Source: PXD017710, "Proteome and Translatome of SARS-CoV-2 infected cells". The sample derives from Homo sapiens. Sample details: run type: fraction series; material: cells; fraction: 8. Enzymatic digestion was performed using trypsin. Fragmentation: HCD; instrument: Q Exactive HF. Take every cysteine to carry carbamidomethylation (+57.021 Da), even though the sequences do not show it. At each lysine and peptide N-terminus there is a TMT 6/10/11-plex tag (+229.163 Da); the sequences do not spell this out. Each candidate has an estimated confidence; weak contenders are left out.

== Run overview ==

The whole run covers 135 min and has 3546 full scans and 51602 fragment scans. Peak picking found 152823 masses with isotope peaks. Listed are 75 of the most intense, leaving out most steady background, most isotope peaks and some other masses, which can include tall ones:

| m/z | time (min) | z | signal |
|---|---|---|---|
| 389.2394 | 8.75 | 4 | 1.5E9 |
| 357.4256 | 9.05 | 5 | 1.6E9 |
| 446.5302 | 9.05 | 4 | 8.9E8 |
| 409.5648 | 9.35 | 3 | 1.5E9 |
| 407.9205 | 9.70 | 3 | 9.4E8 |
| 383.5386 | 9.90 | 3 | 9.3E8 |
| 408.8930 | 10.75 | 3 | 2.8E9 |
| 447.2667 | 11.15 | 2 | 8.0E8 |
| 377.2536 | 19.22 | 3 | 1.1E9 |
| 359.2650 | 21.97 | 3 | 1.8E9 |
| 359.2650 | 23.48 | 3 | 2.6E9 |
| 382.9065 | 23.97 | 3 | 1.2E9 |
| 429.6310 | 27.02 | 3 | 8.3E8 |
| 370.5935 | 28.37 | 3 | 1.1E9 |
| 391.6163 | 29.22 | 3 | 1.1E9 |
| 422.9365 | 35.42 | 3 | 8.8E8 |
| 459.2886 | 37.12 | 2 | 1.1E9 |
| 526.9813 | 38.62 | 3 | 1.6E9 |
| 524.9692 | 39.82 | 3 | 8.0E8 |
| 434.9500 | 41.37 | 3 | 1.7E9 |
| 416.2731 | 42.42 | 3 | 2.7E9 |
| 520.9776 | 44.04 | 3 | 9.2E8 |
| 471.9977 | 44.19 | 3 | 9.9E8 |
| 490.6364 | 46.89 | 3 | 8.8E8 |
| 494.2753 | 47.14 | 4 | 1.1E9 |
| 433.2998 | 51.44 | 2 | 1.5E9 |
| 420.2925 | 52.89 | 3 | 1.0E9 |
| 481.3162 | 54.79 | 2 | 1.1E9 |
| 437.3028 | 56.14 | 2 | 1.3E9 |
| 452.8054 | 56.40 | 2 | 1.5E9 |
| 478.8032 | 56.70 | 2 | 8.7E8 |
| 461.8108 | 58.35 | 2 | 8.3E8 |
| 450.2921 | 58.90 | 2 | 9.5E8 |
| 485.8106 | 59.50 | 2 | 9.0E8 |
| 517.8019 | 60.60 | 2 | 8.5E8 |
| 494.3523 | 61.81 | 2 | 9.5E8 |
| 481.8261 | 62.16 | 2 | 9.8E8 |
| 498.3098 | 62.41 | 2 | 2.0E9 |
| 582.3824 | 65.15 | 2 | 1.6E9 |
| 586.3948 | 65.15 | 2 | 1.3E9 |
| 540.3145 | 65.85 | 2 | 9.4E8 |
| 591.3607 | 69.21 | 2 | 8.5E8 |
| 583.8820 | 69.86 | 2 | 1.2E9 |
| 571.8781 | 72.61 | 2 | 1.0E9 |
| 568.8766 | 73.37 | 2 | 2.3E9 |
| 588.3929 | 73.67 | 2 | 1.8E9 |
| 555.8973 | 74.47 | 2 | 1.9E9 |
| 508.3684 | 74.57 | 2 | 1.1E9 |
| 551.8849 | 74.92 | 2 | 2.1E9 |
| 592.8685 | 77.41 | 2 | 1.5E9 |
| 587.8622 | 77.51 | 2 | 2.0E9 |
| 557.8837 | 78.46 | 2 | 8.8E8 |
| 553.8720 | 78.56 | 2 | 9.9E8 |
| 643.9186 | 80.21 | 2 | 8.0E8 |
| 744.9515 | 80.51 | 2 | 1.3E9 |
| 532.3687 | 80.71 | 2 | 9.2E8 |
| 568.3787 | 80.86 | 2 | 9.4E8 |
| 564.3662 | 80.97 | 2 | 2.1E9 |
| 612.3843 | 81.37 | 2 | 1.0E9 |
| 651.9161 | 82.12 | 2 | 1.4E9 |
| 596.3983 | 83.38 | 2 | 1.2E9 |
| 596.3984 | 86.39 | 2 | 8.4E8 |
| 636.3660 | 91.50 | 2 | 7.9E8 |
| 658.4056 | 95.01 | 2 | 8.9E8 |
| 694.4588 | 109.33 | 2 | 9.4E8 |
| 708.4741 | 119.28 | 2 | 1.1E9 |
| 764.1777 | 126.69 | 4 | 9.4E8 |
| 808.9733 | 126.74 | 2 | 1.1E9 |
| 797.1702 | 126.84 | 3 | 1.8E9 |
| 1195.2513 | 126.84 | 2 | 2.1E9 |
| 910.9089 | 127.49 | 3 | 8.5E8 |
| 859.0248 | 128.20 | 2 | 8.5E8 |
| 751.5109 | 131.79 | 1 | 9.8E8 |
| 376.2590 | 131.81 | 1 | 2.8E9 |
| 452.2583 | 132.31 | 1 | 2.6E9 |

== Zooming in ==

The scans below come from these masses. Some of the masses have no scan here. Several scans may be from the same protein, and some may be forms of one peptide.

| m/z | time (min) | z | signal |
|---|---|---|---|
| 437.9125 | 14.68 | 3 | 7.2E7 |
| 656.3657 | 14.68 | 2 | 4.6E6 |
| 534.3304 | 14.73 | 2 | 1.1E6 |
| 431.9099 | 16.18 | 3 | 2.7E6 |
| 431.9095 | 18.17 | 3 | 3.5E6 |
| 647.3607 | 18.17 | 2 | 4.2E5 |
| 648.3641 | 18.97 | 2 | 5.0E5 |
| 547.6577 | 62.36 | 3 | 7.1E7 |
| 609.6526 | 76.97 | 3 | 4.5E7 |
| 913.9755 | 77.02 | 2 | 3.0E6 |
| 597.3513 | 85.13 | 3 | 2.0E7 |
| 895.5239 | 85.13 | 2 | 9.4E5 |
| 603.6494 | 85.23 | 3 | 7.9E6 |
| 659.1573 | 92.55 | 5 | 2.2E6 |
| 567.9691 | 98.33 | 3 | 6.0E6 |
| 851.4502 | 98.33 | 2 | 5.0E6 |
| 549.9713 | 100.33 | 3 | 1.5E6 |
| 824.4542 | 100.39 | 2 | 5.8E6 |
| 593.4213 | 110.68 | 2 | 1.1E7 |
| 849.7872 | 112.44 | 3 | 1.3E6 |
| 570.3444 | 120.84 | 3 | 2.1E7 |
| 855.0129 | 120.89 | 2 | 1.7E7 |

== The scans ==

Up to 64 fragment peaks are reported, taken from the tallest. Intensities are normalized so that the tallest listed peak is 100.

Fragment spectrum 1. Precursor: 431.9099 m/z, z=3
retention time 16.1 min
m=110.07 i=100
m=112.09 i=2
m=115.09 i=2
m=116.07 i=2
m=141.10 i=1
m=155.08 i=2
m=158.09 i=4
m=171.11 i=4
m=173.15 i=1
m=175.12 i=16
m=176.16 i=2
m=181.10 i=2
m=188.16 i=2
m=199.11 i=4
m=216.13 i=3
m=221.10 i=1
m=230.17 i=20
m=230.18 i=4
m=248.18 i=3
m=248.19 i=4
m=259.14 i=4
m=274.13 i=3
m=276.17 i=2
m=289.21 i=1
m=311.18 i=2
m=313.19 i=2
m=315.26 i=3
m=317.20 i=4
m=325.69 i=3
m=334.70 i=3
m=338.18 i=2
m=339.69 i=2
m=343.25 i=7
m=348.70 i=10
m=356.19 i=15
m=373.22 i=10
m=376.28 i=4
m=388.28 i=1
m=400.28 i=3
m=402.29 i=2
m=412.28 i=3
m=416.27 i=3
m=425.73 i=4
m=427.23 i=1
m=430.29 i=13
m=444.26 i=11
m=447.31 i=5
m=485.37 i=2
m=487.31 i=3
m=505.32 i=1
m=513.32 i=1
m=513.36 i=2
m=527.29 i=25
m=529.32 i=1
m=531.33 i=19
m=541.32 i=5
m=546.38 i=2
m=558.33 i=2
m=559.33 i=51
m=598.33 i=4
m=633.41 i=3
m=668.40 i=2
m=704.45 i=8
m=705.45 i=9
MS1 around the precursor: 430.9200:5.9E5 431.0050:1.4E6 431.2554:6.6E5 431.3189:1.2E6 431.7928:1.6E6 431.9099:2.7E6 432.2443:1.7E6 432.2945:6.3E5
Peak assignments:
ion	m/z
y1+ +R	175.12
y2+ +T	276.17
y3+ +P	373.22
y4+ +A	444.26
y5+ +T(-h2o)	527.29
y6+ +A	598.33
b1+ +L	343.25
b2+ +S	430.29
b3+ +E	559.33
b4++ +H	348.70
b6++ +AT(-h2o)	425.73
y1-NH3+	158.09
y2-NH3+	259.14
y3-NH3+	356.19
y4-NH3+	427.23
b2-H2O+	412.28
b3-H2O+	541.32
b4-H2O++	339.69
a1+	315.26
a2+	402.29
a3+	531.33
internal AT(-h2o)	155.08
internal PT-CO	171.11
internal PT-H2O	181.10
internal PT	199.11
H immonium	110.07
R-NH3 immonium	112.09
intact tag	230.17
Proposed peptides:
1) LSEHAT(-h2o)APTR | probable, 90%

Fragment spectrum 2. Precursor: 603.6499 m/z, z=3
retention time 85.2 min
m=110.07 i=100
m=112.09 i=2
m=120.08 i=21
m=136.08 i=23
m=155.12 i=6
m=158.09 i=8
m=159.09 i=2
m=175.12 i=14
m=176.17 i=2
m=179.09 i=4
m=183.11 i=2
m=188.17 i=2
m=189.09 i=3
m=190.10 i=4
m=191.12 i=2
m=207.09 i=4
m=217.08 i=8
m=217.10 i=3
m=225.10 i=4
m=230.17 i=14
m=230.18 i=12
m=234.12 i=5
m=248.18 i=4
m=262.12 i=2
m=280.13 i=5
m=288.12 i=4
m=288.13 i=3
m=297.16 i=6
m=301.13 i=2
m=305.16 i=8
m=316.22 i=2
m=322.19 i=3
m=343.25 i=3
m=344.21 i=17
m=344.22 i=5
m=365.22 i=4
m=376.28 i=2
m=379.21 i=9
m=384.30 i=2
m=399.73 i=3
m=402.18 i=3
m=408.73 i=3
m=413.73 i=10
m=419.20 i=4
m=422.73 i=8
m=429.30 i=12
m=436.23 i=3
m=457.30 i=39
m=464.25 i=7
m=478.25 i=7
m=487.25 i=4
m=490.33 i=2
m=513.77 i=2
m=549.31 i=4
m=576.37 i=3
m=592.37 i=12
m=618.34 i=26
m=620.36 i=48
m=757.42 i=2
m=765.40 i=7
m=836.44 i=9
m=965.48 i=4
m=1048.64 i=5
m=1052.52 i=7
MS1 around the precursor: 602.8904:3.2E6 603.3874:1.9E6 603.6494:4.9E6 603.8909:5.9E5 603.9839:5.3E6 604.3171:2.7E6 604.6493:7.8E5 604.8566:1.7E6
Peak assignments:
ion	m/z
y1+ +R	175.12
y2+ +F	322.19
y3+ +N	436.23
y4+ +I	549.31
y5+ +S(-h2o)	618.34
y6+ +F	765.40
y7+ +A	836.44
y8+ +E	965.48
y9+ +S	1052.52
b1+ +N	344.21
b2+ +L	457.30
b3+ +Y	620.36
b4+ +H	757.42
b4++	379.21
b5++ +S	422.73
b6++ +E	487.25
y1-NH3+	158.09
y2-NH3+	305.16
y3-NH3+	419.20
b5-H2O++	413.73
b6-H2O++	478.25
b7-H2O++	513.77
a1+	316.22
a2+	429.30
a3+	592.37
internal S(-h2o)I-CO	155.12
internal S(-h2o)I	183.11
internal SE-CO	189.09
internal HS-H2O	207.09
internal SE	217.08
internal FS(-h2o)	217.10
internal HS	225.10
internal NF-CO	234.12
internal NF	262.12
internal SEA	288.12
internal AFS(-h2o)	288.13
internal S(-h2o)IN	297.16
internal YH	301.13
H immonium	110.07
R-NH3 immonium	112.09
F immonium	120.08
Y immonium	136.08
intact tag	230.17
Proposed peptides:
1) NLYHSEAFS(-h2o)INFR | probable, 90%

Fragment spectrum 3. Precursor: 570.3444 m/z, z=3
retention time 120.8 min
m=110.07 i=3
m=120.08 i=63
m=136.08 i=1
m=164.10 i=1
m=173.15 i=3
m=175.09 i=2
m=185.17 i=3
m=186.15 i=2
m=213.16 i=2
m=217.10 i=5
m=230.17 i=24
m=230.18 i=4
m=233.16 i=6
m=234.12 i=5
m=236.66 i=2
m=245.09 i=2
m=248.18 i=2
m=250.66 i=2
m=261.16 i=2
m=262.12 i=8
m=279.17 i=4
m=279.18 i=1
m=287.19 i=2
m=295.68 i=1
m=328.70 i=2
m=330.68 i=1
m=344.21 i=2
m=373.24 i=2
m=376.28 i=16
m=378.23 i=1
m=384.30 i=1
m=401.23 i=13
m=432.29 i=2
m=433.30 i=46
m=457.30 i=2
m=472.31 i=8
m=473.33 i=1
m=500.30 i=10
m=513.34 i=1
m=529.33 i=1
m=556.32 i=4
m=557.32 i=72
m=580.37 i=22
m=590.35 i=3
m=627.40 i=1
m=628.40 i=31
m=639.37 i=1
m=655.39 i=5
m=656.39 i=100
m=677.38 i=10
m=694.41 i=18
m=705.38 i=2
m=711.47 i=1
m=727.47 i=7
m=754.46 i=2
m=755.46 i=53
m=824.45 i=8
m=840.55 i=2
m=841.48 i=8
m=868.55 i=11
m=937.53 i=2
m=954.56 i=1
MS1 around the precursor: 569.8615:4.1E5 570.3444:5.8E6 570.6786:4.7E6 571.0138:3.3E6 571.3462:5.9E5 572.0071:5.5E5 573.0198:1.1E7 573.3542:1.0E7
Peak assignments:
ion	m/z
y1+ +K	376.28
y2+ +G	433.30
y3+ +F	580.37
y4+ +N	694.41
y5+ +F	841.48
y6+ +L	954.56
b1+ +G	287.19
b2+ +N	401.23
b3+ +V	500.30
b4+ +G	557.32
b5+ +V	656.39
b6+ +V	755.46
b7+ +L	868.55
y4-NH3+	677.38
y5-NH3+	824.45
y6-NH3+	937.53
b5-NH3+	639.37
a2+	373.24
a3+	472.31
a4+	529.33
a5+	628.40
a6+	727.47
a7+	840.55
internal VL-CO	185.17
internal VL	213.16
internal LF-CO	233.16
internal FN-CO	234.12
internal LF	261.16
internal FN	262.12
F immonium	120.08
intact tag	230.17
Proposed peptides:
1) GNVGVVLFNFGK | secure, 99%

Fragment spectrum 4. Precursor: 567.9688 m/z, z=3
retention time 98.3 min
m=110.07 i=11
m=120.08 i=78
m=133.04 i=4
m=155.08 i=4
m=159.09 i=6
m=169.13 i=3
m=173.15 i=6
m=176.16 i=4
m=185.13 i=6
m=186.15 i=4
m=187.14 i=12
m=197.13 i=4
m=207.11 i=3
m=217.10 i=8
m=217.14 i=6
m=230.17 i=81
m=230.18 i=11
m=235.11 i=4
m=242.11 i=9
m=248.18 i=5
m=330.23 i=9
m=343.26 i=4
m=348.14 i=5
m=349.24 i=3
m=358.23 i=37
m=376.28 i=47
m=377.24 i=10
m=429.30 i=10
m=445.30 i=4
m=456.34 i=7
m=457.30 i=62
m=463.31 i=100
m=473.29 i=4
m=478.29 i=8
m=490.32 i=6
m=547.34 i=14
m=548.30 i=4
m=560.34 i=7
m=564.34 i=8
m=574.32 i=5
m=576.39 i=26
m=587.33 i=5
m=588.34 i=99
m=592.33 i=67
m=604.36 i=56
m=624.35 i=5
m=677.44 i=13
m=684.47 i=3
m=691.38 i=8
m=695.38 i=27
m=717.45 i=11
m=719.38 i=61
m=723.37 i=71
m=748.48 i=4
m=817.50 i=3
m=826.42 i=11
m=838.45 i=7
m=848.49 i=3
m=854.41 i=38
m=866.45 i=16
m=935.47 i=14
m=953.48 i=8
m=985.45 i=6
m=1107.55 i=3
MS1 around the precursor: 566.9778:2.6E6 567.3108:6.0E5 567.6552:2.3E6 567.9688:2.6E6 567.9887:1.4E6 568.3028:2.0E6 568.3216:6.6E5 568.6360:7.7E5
Peak assignments:
ion	m/z
y1+ +K	376.28
y2+ +N	490.32
y3+ +G	547.34
y4+ +G	604.36
y5+ +I	717.45
y6+ +M	848.49
b1+ +F	377.24
b2+ +T	478.29
b3+ +N	592.33
b4+ +M	723.37
b5+ +M	854.41
b6+ +M	985.45
y2-NH3+	473.29
y4-NH3+	587.33
b3-H2O+	574.32
a1+	349.24
a3+	564.34
a4+	695.38
a5+	826.42
F immonium	120.08
intact tag	230.17
Proposed peptides:
1) FTNMMMIGGNK | secure, 99%

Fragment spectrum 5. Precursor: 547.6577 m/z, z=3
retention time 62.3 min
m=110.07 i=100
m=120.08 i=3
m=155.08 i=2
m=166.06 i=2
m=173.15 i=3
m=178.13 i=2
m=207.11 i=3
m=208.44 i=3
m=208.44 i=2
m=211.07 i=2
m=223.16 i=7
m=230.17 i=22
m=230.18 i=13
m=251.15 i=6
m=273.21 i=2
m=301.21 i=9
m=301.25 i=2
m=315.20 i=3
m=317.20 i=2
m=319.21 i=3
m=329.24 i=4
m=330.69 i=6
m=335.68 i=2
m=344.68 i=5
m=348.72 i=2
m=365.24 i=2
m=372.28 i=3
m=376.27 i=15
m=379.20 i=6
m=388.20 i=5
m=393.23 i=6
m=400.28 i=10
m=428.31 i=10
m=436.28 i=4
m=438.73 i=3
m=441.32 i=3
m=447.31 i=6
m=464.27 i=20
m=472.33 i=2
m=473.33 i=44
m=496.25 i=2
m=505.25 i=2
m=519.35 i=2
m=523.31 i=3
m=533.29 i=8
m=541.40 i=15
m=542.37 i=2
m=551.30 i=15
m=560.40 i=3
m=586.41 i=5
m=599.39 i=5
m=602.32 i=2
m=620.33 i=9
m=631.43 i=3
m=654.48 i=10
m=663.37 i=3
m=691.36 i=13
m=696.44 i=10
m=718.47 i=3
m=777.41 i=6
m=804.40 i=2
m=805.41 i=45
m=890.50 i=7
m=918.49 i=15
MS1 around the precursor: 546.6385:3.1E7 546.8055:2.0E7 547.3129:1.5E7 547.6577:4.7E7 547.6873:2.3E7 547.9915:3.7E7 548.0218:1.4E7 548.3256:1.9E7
Peak assignments:
ion	m/z
y1+ +K	376.27
y2+ +P	473.33
y3+ +L	586.41
b1+ +Y	393.23
b2+ +A	464.27
b3+ +S	551.30
b4+ +S(-h2o)	620.33
b5+ +A	691.36
b6+ +N	805.41
b7+ +L	918.49
b3-H2O+	533.29
b4-H2O+	602.32
a1+	365.24
a2+	436.28
a3+	523.31
a5+	663.37
a6+	777.41
a7+	890.50
internal LH-CO	223.16
internal LH	251.15
H immonium	110.07
intact tag	230.17
Proposed peptides:
1) YASS(-h2o)ANLHLPK | favoured, 80%
2) YAS(-h2o)SANLHLPK | outside chance, 10%

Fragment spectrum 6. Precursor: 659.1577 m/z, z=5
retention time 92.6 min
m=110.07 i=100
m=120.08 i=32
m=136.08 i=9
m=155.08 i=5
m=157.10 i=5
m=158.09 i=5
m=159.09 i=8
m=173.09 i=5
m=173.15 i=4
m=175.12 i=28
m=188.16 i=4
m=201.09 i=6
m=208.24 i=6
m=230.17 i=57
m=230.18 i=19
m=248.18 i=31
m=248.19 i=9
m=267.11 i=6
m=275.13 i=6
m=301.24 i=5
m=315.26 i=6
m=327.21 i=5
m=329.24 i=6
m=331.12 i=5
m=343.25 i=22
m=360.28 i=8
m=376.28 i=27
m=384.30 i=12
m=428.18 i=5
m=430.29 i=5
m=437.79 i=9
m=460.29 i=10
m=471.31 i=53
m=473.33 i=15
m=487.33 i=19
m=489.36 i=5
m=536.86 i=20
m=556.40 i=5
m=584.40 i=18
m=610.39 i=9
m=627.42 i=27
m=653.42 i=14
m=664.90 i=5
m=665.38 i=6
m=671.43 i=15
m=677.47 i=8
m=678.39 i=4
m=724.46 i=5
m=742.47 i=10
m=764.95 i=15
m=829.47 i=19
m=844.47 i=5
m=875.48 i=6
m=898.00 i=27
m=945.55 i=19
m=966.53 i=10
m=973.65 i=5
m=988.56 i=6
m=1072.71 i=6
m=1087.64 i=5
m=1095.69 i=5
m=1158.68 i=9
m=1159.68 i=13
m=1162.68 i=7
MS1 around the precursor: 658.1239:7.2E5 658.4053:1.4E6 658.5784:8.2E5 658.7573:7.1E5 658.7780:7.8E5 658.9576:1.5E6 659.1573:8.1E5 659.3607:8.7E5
Peak assignments:
ion	m/z
y1+ +R	175.12
y6+	678.39
y9+ +PGL	945.55
y12++ +LNR	664.90
y14++ +SI	764.95
y15++ +E	829.47
y16++ +H	898.00
y17++ +H	966.53
b1+ +L	343.25
b2+ +Q	471.31
b3+ +L	584.40
b4+ +S	671.43
b5+ +A	742.47
y1-NH3+	158.09
b4-H2O+	653.42
b5-H2O+	724.46
a1+	315.26
a3+	556.40
internal PG	155.08
internal AE-CO	173.09
internal AE	201.09
internal HE	267.11
internal HH	275.13
H immonium	110.07
F immonium	120.08
intact tag	230.17
Proposed peptides:
1) LQLSAEEDGSVHHESILNRPGLGSIVFR with an M+2 precursor | probable, 90%

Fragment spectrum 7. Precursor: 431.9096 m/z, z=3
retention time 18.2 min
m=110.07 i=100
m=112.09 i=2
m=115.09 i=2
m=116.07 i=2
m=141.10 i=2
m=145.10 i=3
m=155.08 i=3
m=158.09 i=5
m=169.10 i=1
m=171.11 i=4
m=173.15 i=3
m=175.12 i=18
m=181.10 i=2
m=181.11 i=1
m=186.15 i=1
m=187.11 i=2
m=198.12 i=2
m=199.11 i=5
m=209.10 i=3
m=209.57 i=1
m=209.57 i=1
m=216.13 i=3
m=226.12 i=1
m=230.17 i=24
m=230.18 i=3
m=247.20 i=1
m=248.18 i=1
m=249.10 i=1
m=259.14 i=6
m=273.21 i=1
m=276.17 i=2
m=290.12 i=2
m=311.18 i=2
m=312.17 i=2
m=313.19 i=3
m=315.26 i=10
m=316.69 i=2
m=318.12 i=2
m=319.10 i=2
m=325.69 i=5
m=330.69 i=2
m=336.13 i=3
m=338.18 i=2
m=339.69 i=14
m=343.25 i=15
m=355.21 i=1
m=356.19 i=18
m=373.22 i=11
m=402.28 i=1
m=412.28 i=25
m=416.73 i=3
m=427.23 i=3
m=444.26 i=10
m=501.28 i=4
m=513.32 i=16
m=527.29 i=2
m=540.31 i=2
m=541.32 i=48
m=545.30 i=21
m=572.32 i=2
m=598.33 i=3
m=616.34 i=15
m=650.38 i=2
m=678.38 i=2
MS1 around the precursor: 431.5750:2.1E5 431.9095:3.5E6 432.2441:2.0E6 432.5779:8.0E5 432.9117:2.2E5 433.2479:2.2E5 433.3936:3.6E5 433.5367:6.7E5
The same precursor as scan 1, but 2 min later. A modification may sit on another residue here, which would move the fragments between the two sites. Shared peaks include that scan's b1+, y1+, y2+, y3+ and y4+.
Peak assignments:
ion	m/z
y1+ +R	175.12
y2+ +T	276.17
y3+ +P	373.22
y3++	187.11
y4+ +A	444.26
y5+ +T	545.30
y6+ +A	616.34
b1+ +L	343.25
b2+ +S(-h2o)	412.28
b3+ +E	541.32
b4+ +H	678.38
b4++	339.69
y1-NH3+	158.09
y2-NH3+	259.14
y3-H2O+	355.21
y3-NH3+	356.19
y4-NH3+	427.23
y5-H2O+	527.29
y6-H2O+	598.33
b4-H2O++	330.69
b6-H2O++	416.73
a1+	315.26
a3+	513.32
a4+	650.38
internal AP-CO	141.10
internal AP	169.10
internal PT-CO	171.11
internal PT-H2O	181.10
internal HA-CO	181.11
internal PT	199.11
internal HA	209.10
internal S(-h2o)EH-H2O	318.12
internal S(-h2o)EH	336.13
H immonium	110.07
R-NH3 immonium	112.09
intact tag	230.17
Proposed peptides:
1) LS(-h2o)EHATAPTR | probable, 90%

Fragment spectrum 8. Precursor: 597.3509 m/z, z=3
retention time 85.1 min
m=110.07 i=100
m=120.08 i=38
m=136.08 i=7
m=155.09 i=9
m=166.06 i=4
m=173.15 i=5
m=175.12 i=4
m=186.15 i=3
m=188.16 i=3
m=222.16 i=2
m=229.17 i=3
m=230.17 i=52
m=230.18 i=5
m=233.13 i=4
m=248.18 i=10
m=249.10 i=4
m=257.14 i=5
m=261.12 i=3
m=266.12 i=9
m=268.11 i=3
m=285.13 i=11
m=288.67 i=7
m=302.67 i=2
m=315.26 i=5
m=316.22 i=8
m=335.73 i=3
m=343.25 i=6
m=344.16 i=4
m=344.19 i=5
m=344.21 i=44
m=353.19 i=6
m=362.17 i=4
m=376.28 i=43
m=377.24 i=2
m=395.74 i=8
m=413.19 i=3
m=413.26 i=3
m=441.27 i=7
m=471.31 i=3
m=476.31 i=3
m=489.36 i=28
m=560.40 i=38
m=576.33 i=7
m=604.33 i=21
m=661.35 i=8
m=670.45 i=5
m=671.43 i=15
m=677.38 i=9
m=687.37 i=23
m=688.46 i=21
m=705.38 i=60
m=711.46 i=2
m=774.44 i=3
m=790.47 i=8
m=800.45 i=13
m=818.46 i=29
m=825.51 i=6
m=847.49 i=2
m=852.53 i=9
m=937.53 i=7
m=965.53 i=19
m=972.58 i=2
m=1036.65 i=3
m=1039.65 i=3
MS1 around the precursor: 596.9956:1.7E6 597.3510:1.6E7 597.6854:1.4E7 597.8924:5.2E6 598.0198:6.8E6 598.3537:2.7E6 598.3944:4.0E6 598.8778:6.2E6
Peak assignments:
ion	m/z
y1+ +K	376.28
y2+ +L	489.36
y3+ +A	560.40
y4+ +Q	688.46
y5+ +H	825.51
y5++	413.26
y6+ +F	972.58
b1+ +N	344.21
b2+ +P	441.27
b3+ +Y	604.33
b4+ +T	705.38
b5+ +I	818.46
b6+ +F	965.53
y4-H2O+	670.45
y4-NH3+	671.43
b4-H2O+	687.37
b5-H2O+	800.45
a1+	316.22
a3+	576.33
a4+	677.38
a5+	790.47
a6+	937.53
internal PY-CO	233.13
internal FH-CO	257.14
internal PY	261.12
internal HQ	266.12
internal FH	285.13
internal PYT-H2O	344.16
internal PYT	362.17
internal FHQ	413.19
H immonium	110.07
F immonium	120.08
Y immonium	136.08
intact tag	230.17
Proposed peptides:
1) NPYTIFHQALK | secure, 99%

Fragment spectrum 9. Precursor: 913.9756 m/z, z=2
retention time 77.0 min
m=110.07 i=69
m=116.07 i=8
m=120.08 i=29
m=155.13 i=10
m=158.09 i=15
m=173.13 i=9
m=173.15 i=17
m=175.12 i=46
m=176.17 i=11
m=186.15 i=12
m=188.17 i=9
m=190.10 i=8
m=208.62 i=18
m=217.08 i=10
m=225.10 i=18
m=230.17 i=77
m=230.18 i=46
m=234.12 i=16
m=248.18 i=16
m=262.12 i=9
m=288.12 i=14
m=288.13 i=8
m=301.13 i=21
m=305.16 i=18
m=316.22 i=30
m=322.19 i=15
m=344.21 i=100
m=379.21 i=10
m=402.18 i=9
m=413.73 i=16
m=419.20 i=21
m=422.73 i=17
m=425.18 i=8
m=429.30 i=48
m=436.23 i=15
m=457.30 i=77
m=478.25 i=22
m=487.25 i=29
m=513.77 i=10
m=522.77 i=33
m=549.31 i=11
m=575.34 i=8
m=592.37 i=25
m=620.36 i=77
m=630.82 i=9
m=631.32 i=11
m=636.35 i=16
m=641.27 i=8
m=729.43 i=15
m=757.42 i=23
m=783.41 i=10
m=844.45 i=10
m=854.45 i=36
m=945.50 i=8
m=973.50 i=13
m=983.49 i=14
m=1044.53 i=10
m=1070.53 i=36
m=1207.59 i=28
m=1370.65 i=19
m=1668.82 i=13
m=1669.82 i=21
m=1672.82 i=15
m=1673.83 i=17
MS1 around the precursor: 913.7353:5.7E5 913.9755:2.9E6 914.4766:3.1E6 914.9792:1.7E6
Against scan 2, this peptide measures about 18.01 Da heavier. Shared peaks include that scan's b2+, b3+, b4+, b6++, y1+, y2+, y3+ and y4+. Moved by the same mass: that scan's y5+ to 636.35, y6+ to 783.41, y7+ to 854.45, y8+ to 983.49, y9+ to 1070.53.
Peak assignments:
ion	m/z
y1+ +R	175.12
y2+ +F	322.19
y3+ +N	436.23
y4+ +I	549.31
y5+ +S	636.35
y6+ +F	783.41
y7+ +A	854.45
y8+ +E	983.49
y9+ +S	1070.53
y10+ +H	1207.59
y11+ +Y	1370.65
b1+ +N	344.21
b2+ +L	457.30
b3+ +Y	620.36
b4+ +H	757.42
b5+ +S	844.45
b6+ +E	973.50
b6++	487.25
b7+ +A	1044.53
b7++	522.77
y1-NH3+	158.09
y2-NH3+	305.16
y3-NH3+	419.20
b6-H2O++	478.25
b7-H2O++	513.77
b9-H2O++	630.82
a1+	316.22
a2+	429.30
a3+	592.37
a4+	729.43
a6+	945.50
internal SE	217.08
internal HS	225.10
internal NF-CO	234.12
internal NF	262.12
internal SEA	288.12
internal YH	301.13
internal HSEA	425.18
H immonium	110.07
F immonium	120.08
intact tag	230.17
b9-H2O++ isotope	631.32
Proposed peptides:
1) NLYHSEAFSINFR | secure, 99%

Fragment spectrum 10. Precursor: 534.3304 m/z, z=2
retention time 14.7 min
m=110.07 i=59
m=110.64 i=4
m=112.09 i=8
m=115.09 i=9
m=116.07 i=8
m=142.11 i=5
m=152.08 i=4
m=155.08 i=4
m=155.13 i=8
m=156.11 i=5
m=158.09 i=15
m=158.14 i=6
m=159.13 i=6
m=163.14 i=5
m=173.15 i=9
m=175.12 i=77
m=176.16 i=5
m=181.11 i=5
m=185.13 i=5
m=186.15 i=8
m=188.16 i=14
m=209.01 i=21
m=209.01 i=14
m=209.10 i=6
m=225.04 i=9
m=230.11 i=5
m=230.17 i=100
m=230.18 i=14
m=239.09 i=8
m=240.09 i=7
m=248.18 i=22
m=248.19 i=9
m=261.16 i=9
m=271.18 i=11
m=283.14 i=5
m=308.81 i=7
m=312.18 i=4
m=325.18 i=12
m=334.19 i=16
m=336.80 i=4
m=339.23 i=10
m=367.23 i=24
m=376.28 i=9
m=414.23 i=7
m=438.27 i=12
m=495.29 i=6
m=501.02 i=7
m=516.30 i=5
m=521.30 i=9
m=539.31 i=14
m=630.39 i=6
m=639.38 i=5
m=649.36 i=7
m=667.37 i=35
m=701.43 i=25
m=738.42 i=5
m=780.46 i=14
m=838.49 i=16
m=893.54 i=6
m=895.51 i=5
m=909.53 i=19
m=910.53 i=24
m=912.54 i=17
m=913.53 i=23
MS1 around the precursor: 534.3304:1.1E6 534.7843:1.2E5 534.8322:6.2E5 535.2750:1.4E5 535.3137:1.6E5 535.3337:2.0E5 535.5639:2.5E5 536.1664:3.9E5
Peak assignments:
ion	m/z
y1+ +R	175.12
y5+	630.39
y6+ +A	701.43
b1+ +H	367.23
b2+ +A	438.27
b3+ +T	539.31
b4+ +Q	667.37
b4++	334.19
b5+ +I	780.46
b6+ +L	893.54
y1-NH3+	158.09
y2-NH3+	271.18
b3-H2O+	521.30
b4-H2O+	649.36
b4-H2O++	325.18
a1+	339.23
a4+	639.38
internal TQ	230.11
internal ATQI	414.23
H immonium	110.07
R-NH3 immonium	112.09
intact tag	230.17
Proposed peptides:
1) HATQILR | secure, 98%

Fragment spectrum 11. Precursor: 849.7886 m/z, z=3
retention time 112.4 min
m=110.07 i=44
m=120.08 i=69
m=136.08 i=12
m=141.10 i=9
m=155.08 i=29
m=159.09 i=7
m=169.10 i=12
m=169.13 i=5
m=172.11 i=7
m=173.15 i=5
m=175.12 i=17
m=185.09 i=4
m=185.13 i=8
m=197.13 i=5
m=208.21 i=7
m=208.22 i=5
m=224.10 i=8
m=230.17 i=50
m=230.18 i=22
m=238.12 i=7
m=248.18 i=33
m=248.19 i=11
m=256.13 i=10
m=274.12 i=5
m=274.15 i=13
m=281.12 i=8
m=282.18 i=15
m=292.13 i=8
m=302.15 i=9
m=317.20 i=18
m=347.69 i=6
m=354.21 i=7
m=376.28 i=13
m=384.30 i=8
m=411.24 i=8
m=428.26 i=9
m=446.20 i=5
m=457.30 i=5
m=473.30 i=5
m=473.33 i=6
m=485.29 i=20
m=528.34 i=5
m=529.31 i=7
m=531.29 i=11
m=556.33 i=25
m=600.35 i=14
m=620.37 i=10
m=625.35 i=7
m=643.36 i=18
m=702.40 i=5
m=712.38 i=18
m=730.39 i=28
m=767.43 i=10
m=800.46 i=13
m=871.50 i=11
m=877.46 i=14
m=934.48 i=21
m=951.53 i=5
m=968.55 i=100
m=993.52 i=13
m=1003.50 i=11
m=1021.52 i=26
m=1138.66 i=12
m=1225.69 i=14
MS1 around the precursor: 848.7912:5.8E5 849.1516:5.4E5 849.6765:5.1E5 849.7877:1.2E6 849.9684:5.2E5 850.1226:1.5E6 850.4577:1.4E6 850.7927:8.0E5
Peak assignments:
ion	m/z
y1+ +R	175.12
y4+ +GPV	428.26
y5+ +T	529.31
y6+ +A	600.35
y8+ +SL	800.46
y9+ +A	871.50
y10+ +P	968.55
y12+ +GL	1138.66
y13+ +S	1225.69
b1+ +S	317.20
b3+ +PA	485.29
b4+ +A	556.33
b5+ +S	643.36
b6+ +S	730.39
b7+ +F	877.46
b8+ +G	934.48
b9+ +S	1021.52
y3-NH3+	354.21
y4-NH3+	411.24
y10-NH3+	951.53
b5-H2O+	625.35
b6-H2O+	712.38
b9-H2O+	1003.50
a3+	457.30
a4+	528.34
a6+	702.40
a9+	993.52
internal PA-CO	141.10
internal PG	155.08
internal PA	169.10
internal PV-CO	169.13
internal SP	185.09
internal LA	185.13
internal PV	197.13
internal PAS-H2O	238.12
internal PAS	256.13
internal SFG-H2O	274.12
internal LPA	282.18
internal SFG	292.13
internal PGF	302.15
internal PGFSG	446.20
F immonium	120.08
intact tag	230.17
Proposed peptides:
1) SPAASSFGSPGFSGLPASLATGPVR | secure, 99%

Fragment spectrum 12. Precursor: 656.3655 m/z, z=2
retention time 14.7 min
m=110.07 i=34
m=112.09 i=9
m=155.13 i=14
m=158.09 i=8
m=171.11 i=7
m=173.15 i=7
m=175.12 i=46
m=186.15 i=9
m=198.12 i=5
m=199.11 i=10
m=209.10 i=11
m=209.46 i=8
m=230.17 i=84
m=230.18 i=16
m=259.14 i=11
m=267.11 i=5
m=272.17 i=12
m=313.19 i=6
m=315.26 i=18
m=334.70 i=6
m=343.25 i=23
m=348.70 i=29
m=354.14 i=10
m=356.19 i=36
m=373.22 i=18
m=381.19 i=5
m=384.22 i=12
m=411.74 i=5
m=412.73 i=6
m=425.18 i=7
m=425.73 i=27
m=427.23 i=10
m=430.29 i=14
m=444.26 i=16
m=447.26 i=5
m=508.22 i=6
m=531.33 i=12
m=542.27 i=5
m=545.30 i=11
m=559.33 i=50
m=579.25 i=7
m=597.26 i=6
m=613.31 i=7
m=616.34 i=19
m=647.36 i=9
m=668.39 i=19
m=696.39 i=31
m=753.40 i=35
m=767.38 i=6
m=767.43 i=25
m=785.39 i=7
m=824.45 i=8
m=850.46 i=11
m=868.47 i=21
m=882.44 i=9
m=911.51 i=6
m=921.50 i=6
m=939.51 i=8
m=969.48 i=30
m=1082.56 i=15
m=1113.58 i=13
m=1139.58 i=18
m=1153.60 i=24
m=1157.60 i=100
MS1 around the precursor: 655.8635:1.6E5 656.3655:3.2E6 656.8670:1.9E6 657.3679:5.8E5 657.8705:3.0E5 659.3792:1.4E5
Compared with scan 1, the neutral mass is about 18.01 Da heavier. Recurring here: scan 1's b1+, b2+, b3+, y1+, y3+ and y4+. Shifted by that mass: that scan's y5+ to 545.30, y6+ to 616.34.
Peak assignments:
ion	m/z
y1+ +R	175.12
y3+ +PT	373.22
y4+ +A	444.26
y5+ +T	545.30
y6+ +A	616.34
y7+ +H	753.40
y8+ +E	882.44
y9+ +S	969.48
b1+ +L	343.25
b2+ +S	430.29
b3+ +E	559.33
b4+ +H	696.39
b5+ +A	767.43
b5++	384.22
b6+ +T	868.47
b7+ +A	939.51
y1-NH3+	158.09
y2-NH3+	259.14
y3-NH3+	356.19
y4-NH3+	427.23
b6-H2O+	850.46
b6-H2O++	425.73
b7-H2O+	921.50
a1+	315.26
a3+	531.33
a4+	668.39
a7+	911.51
precursor-H2O++	647.36
internal PT-CO	171.11
internal PT	199.11
internal HA	209.10
internal EH	267.11
internal SEH	354.14
internal HATA	381.19
internal SEHA	425.18
H immonium	110.07
R-NH3 immonium	112.09
intact tag	230.17
Proposed peptides:
1) LSEHATAPTR | secure, 99%

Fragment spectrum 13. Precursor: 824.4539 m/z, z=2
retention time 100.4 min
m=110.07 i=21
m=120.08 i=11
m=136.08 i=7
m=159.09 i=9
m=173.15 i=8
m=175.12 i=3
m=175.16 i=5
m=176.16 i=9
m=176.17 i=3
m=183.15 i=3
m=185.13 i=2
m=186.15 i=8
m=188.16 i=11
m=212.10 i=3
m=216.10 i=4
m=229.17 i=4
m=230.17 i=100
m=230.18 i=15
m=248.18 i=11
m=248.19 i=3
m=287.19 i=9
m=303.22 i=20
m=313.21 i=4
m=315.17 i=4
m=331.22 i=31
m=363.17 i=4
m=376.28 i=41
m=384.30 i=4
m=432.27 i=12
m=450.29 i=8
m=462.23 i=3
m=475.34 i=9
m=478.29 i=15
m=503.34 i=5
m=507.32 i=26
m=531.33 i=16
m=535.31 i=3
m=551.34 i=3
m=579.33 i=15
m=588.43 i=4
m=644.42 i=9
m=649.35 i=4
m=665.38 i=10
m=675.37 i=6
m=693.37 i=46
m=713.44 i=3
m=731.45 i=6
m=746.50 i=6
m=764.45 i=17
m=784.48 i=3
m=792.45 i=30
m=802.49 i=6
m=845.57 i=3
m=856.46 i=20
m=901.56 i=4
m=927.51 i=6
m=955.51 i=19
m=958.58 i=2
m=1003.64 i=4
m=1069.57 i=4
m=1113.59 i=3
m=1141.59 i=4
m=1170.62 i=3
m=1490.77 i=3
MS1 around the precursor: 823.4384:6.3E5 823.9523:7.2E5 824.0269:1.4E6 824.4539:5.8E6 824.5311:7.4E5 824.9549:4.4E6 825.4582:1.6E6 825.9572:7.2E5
Peak assignments:
ion	m/z
y1+ +K	376.28
y2+ +M	507.32
y4+ +YW	856.46
y6+ +NV	1069.57
y7+ +T	1170.62
b1+ +T	331.22
b2+ +F	478.29
b3+ +T	579.33
b4+ +N	693.37
b5+ +V	792.45
b6+ +Y	955.51
b7+ +W	1141.59
b4-H2O+	675.37
a1+	303.22
a2+	450.29
a3+	551.34
a4+	665.38
a5+	764.45
a6+	927.51
a7+	1113.59
internal TN	216.10
internal TNV	315.17
internal FTN	363.17
internal FTNV	462.23
F immonium	120.08
Y immonium	136.08
W immonium	159.09
intact tag	230.17
Proposed peptides:
1) TFTNVYWMK | secure, 99%

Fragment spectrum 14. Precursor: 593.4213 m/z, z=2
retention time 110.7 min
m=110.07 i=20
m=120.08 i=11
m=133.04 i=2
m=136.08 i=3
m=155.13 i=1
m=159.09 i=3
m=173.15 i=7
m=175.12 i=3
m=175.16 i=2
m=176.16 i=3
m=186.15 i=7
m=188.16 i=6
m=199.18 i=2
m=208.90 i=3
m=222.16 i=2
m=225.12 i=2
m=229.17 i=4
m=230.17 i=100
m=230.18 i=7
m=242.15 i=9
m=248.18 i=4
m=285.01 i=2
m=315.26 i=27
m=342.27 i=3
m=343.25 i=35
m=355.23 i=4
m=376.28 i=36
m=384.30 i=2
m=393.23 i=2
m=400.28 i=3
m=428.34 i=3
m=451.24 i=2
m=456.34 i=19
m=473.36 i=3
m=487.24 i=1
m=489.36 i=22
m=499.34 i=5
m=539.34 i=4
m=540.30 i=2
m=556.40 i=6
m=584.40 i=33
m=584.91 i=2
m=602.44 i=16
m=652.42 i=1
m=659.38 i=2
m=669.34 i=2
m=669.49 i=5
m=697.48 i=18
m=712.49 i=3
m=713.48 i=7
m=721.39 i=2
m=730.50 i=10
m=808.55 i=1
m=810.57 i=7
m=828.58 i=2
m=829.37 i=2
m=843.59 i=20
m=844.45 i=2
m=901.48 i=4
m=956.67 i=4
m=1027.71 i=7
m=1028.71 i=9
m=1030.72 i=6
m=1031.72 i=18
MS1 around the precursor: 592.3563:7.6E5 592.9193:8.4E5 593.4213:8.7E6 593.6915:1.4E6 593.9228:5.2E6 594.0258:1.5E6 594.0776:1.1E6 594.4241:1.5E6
Peak assignments:
ion	m/z
y1+ +K	376.28
y2+ +L	489.36
y3+ +L	602.44
b2+ +VA	400.28
b4+ +LA	584.40
b5+ +L	697.48
b6+ +L	810.57
a4+	556.40
a5+	669.49
precursor-NH3++	584.91
intact tag	230.17
Proposed peptides:
1) VALALLK | favoured, 70%
2) VALAILK | outside chance, 5%

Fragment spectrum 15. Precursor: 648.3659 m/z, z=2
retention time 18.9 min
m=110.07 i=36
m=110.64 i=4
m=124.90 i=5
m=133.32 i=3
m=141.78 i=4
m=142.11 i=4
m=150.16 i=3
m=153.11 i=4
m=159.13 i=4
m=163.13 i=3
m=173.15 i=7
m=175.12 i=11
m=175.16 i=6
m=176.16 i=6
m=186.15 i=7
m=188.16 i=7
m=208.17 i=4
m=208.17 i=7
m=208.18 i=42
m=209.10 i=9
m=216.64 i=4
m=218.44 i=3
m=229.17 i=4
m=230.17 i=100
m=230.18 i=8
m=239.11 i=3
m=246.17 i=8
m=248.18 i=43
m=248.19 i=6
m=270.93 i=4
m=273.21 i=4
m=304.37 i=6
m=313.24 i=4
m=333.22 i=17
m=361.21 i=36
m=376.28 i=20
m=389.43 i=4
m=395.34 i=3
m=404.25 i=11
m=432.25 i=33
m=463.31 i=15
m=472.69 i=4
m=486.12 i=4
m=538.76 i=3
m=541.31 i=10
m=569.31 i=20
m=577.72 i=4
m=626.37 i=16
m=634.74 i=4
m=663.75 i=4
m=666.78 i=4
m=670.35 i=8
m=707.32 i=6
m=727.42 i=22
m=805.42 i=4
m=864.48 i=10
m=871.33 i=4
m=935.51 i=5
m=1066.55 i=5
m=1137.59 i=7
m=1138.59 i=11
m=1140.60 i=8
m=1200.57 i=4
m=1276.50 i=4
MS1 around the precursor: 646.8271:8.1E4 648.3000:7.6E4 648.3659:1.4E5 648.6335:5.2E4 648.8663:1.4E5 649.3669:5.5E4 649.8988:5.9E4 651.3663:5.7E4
Peak assignments:
ion	m/z
y1+ +K	376.28
y2+ +S	463.31
y3+ +Y	626.37
y4+ +T	727.42
y5+ +H	864.48
y6+ +A	935.51
b1+ +M	361.21
b2+ +A	432.25
b3+ +H	569.31
b4+ +T	670.35
a1+	333.22
a2+	404.25
a3+	541.31
H immonium	110.07
intact tag	230.17
Proposed peptides:
1) MAHTYSK | secure, 99%

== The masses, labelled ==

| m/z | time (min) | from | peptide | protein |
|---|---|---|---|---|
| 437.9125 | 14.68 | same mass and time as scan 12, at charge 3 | LSEHATAPTR | DUT |
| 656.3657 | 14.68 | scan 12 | LSEHATAPTR | DUT |
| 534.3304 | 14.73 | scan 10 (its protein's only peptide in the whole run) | HATQILR | ARHGEF11 (rests on one peptide) |
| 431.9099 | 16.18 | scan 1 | LSEHAT(-h2o)APTR | DUT |
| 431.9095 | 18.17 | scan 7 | LS(-h2o)EHATAPTR | DUT |
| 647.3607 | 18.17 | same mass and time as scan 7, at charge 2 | LS(-h2o)EHATAPTR | DUT |
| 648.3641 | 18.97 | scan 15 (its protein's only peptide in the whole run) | MAHTYSK | ANKS4B (rests on one peptide) |
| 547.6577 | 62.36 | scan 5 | YASS(-h2o)ANLHLPK (site uncertain) | SERPINA1 of Bos taurus, a contaminant |
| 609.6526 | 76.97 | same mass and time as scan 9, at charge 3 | NLYHSEAFSINFR | SERPINA1 of Bos taurus, a contaminant |
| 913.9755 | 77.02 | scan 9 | NLYHSEAFSINFR | SERPINA1 of Bos taurus, a contaminant |
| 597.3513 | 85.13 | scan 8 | NPYTIFHQALK | MRPS7 |
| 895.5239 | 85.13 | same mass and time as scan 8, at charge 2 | NPYTIFHQALK | MRPS7 |
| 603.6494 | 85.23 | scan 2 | NLYHSEAFS(-h2o)INFR | SERPINA1 of Bos taurus, a contaminant |
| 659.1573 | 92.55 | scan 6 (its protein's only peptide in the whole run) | LQLSAEEDGSVHHESILNRPGLGSIVFR with an M+2 precursor | ANKS4B (rests on one peptide) |
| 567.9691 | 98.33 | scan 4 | FTNMMMIGGNK | MRPS7 |
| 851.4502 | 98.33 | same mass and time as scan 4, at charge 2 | FTNMMMIGGNK | MRPS7 |
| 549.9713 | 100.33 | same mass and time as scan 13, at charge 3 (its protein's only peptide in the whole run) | TFTNVYWMK | PDF (rests on one peptide) |
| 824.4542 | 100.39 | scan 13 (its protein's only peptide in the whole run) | TFTNVYWMK | PDF (rests on one peptide) |
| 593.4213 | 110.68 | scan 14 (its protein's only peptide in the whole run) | VALALLK (uncertain) | RABGAP1L (or a close relative), if the peptide is right (rests on one peptide) |
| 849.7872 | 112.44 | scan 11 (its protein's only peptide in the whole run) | SPAASSFGSPGFSGLPASLATGPVR | NUP42 (rests on one peptide) |
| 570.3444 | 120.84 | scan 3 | GNVGVVLFNFGK | DUT |
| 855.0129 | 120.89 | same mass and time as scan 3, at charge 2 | GNVGVVLFNFGK | DUT |

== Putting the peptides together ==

- Scans 1, 3, 7 and 12: 2 peptides of Deoxyuridine 5'-triphosphate nucleotidohydrolase, mitochondrial (DUT, P33316). These scans cover residues 119-128 and 195-206 of its 252 residues.
- Scans 2, 5 and 9: 2 peptides of Alpha-1-antiproteinase (SERPINA1, P34955, Bos taurus), a common contaminant. These scans cover residues 158-170 and 302-312 of its 416 residues.
- Scans 4 and 8: 2 peptides of Small ribosomal subunit protein uS7m (MRPS7, Q9Y2R9). These scans cover residues 94-104 and 140-150 of its 242 residues.
- Scans 6 and 15: 2 peptides of Ankyrin repeat and SAM domain-containing protein 4B (ANKS4B, Q8N8V4). These scans cover residues 161-167 and 250-277 of its 417 residues.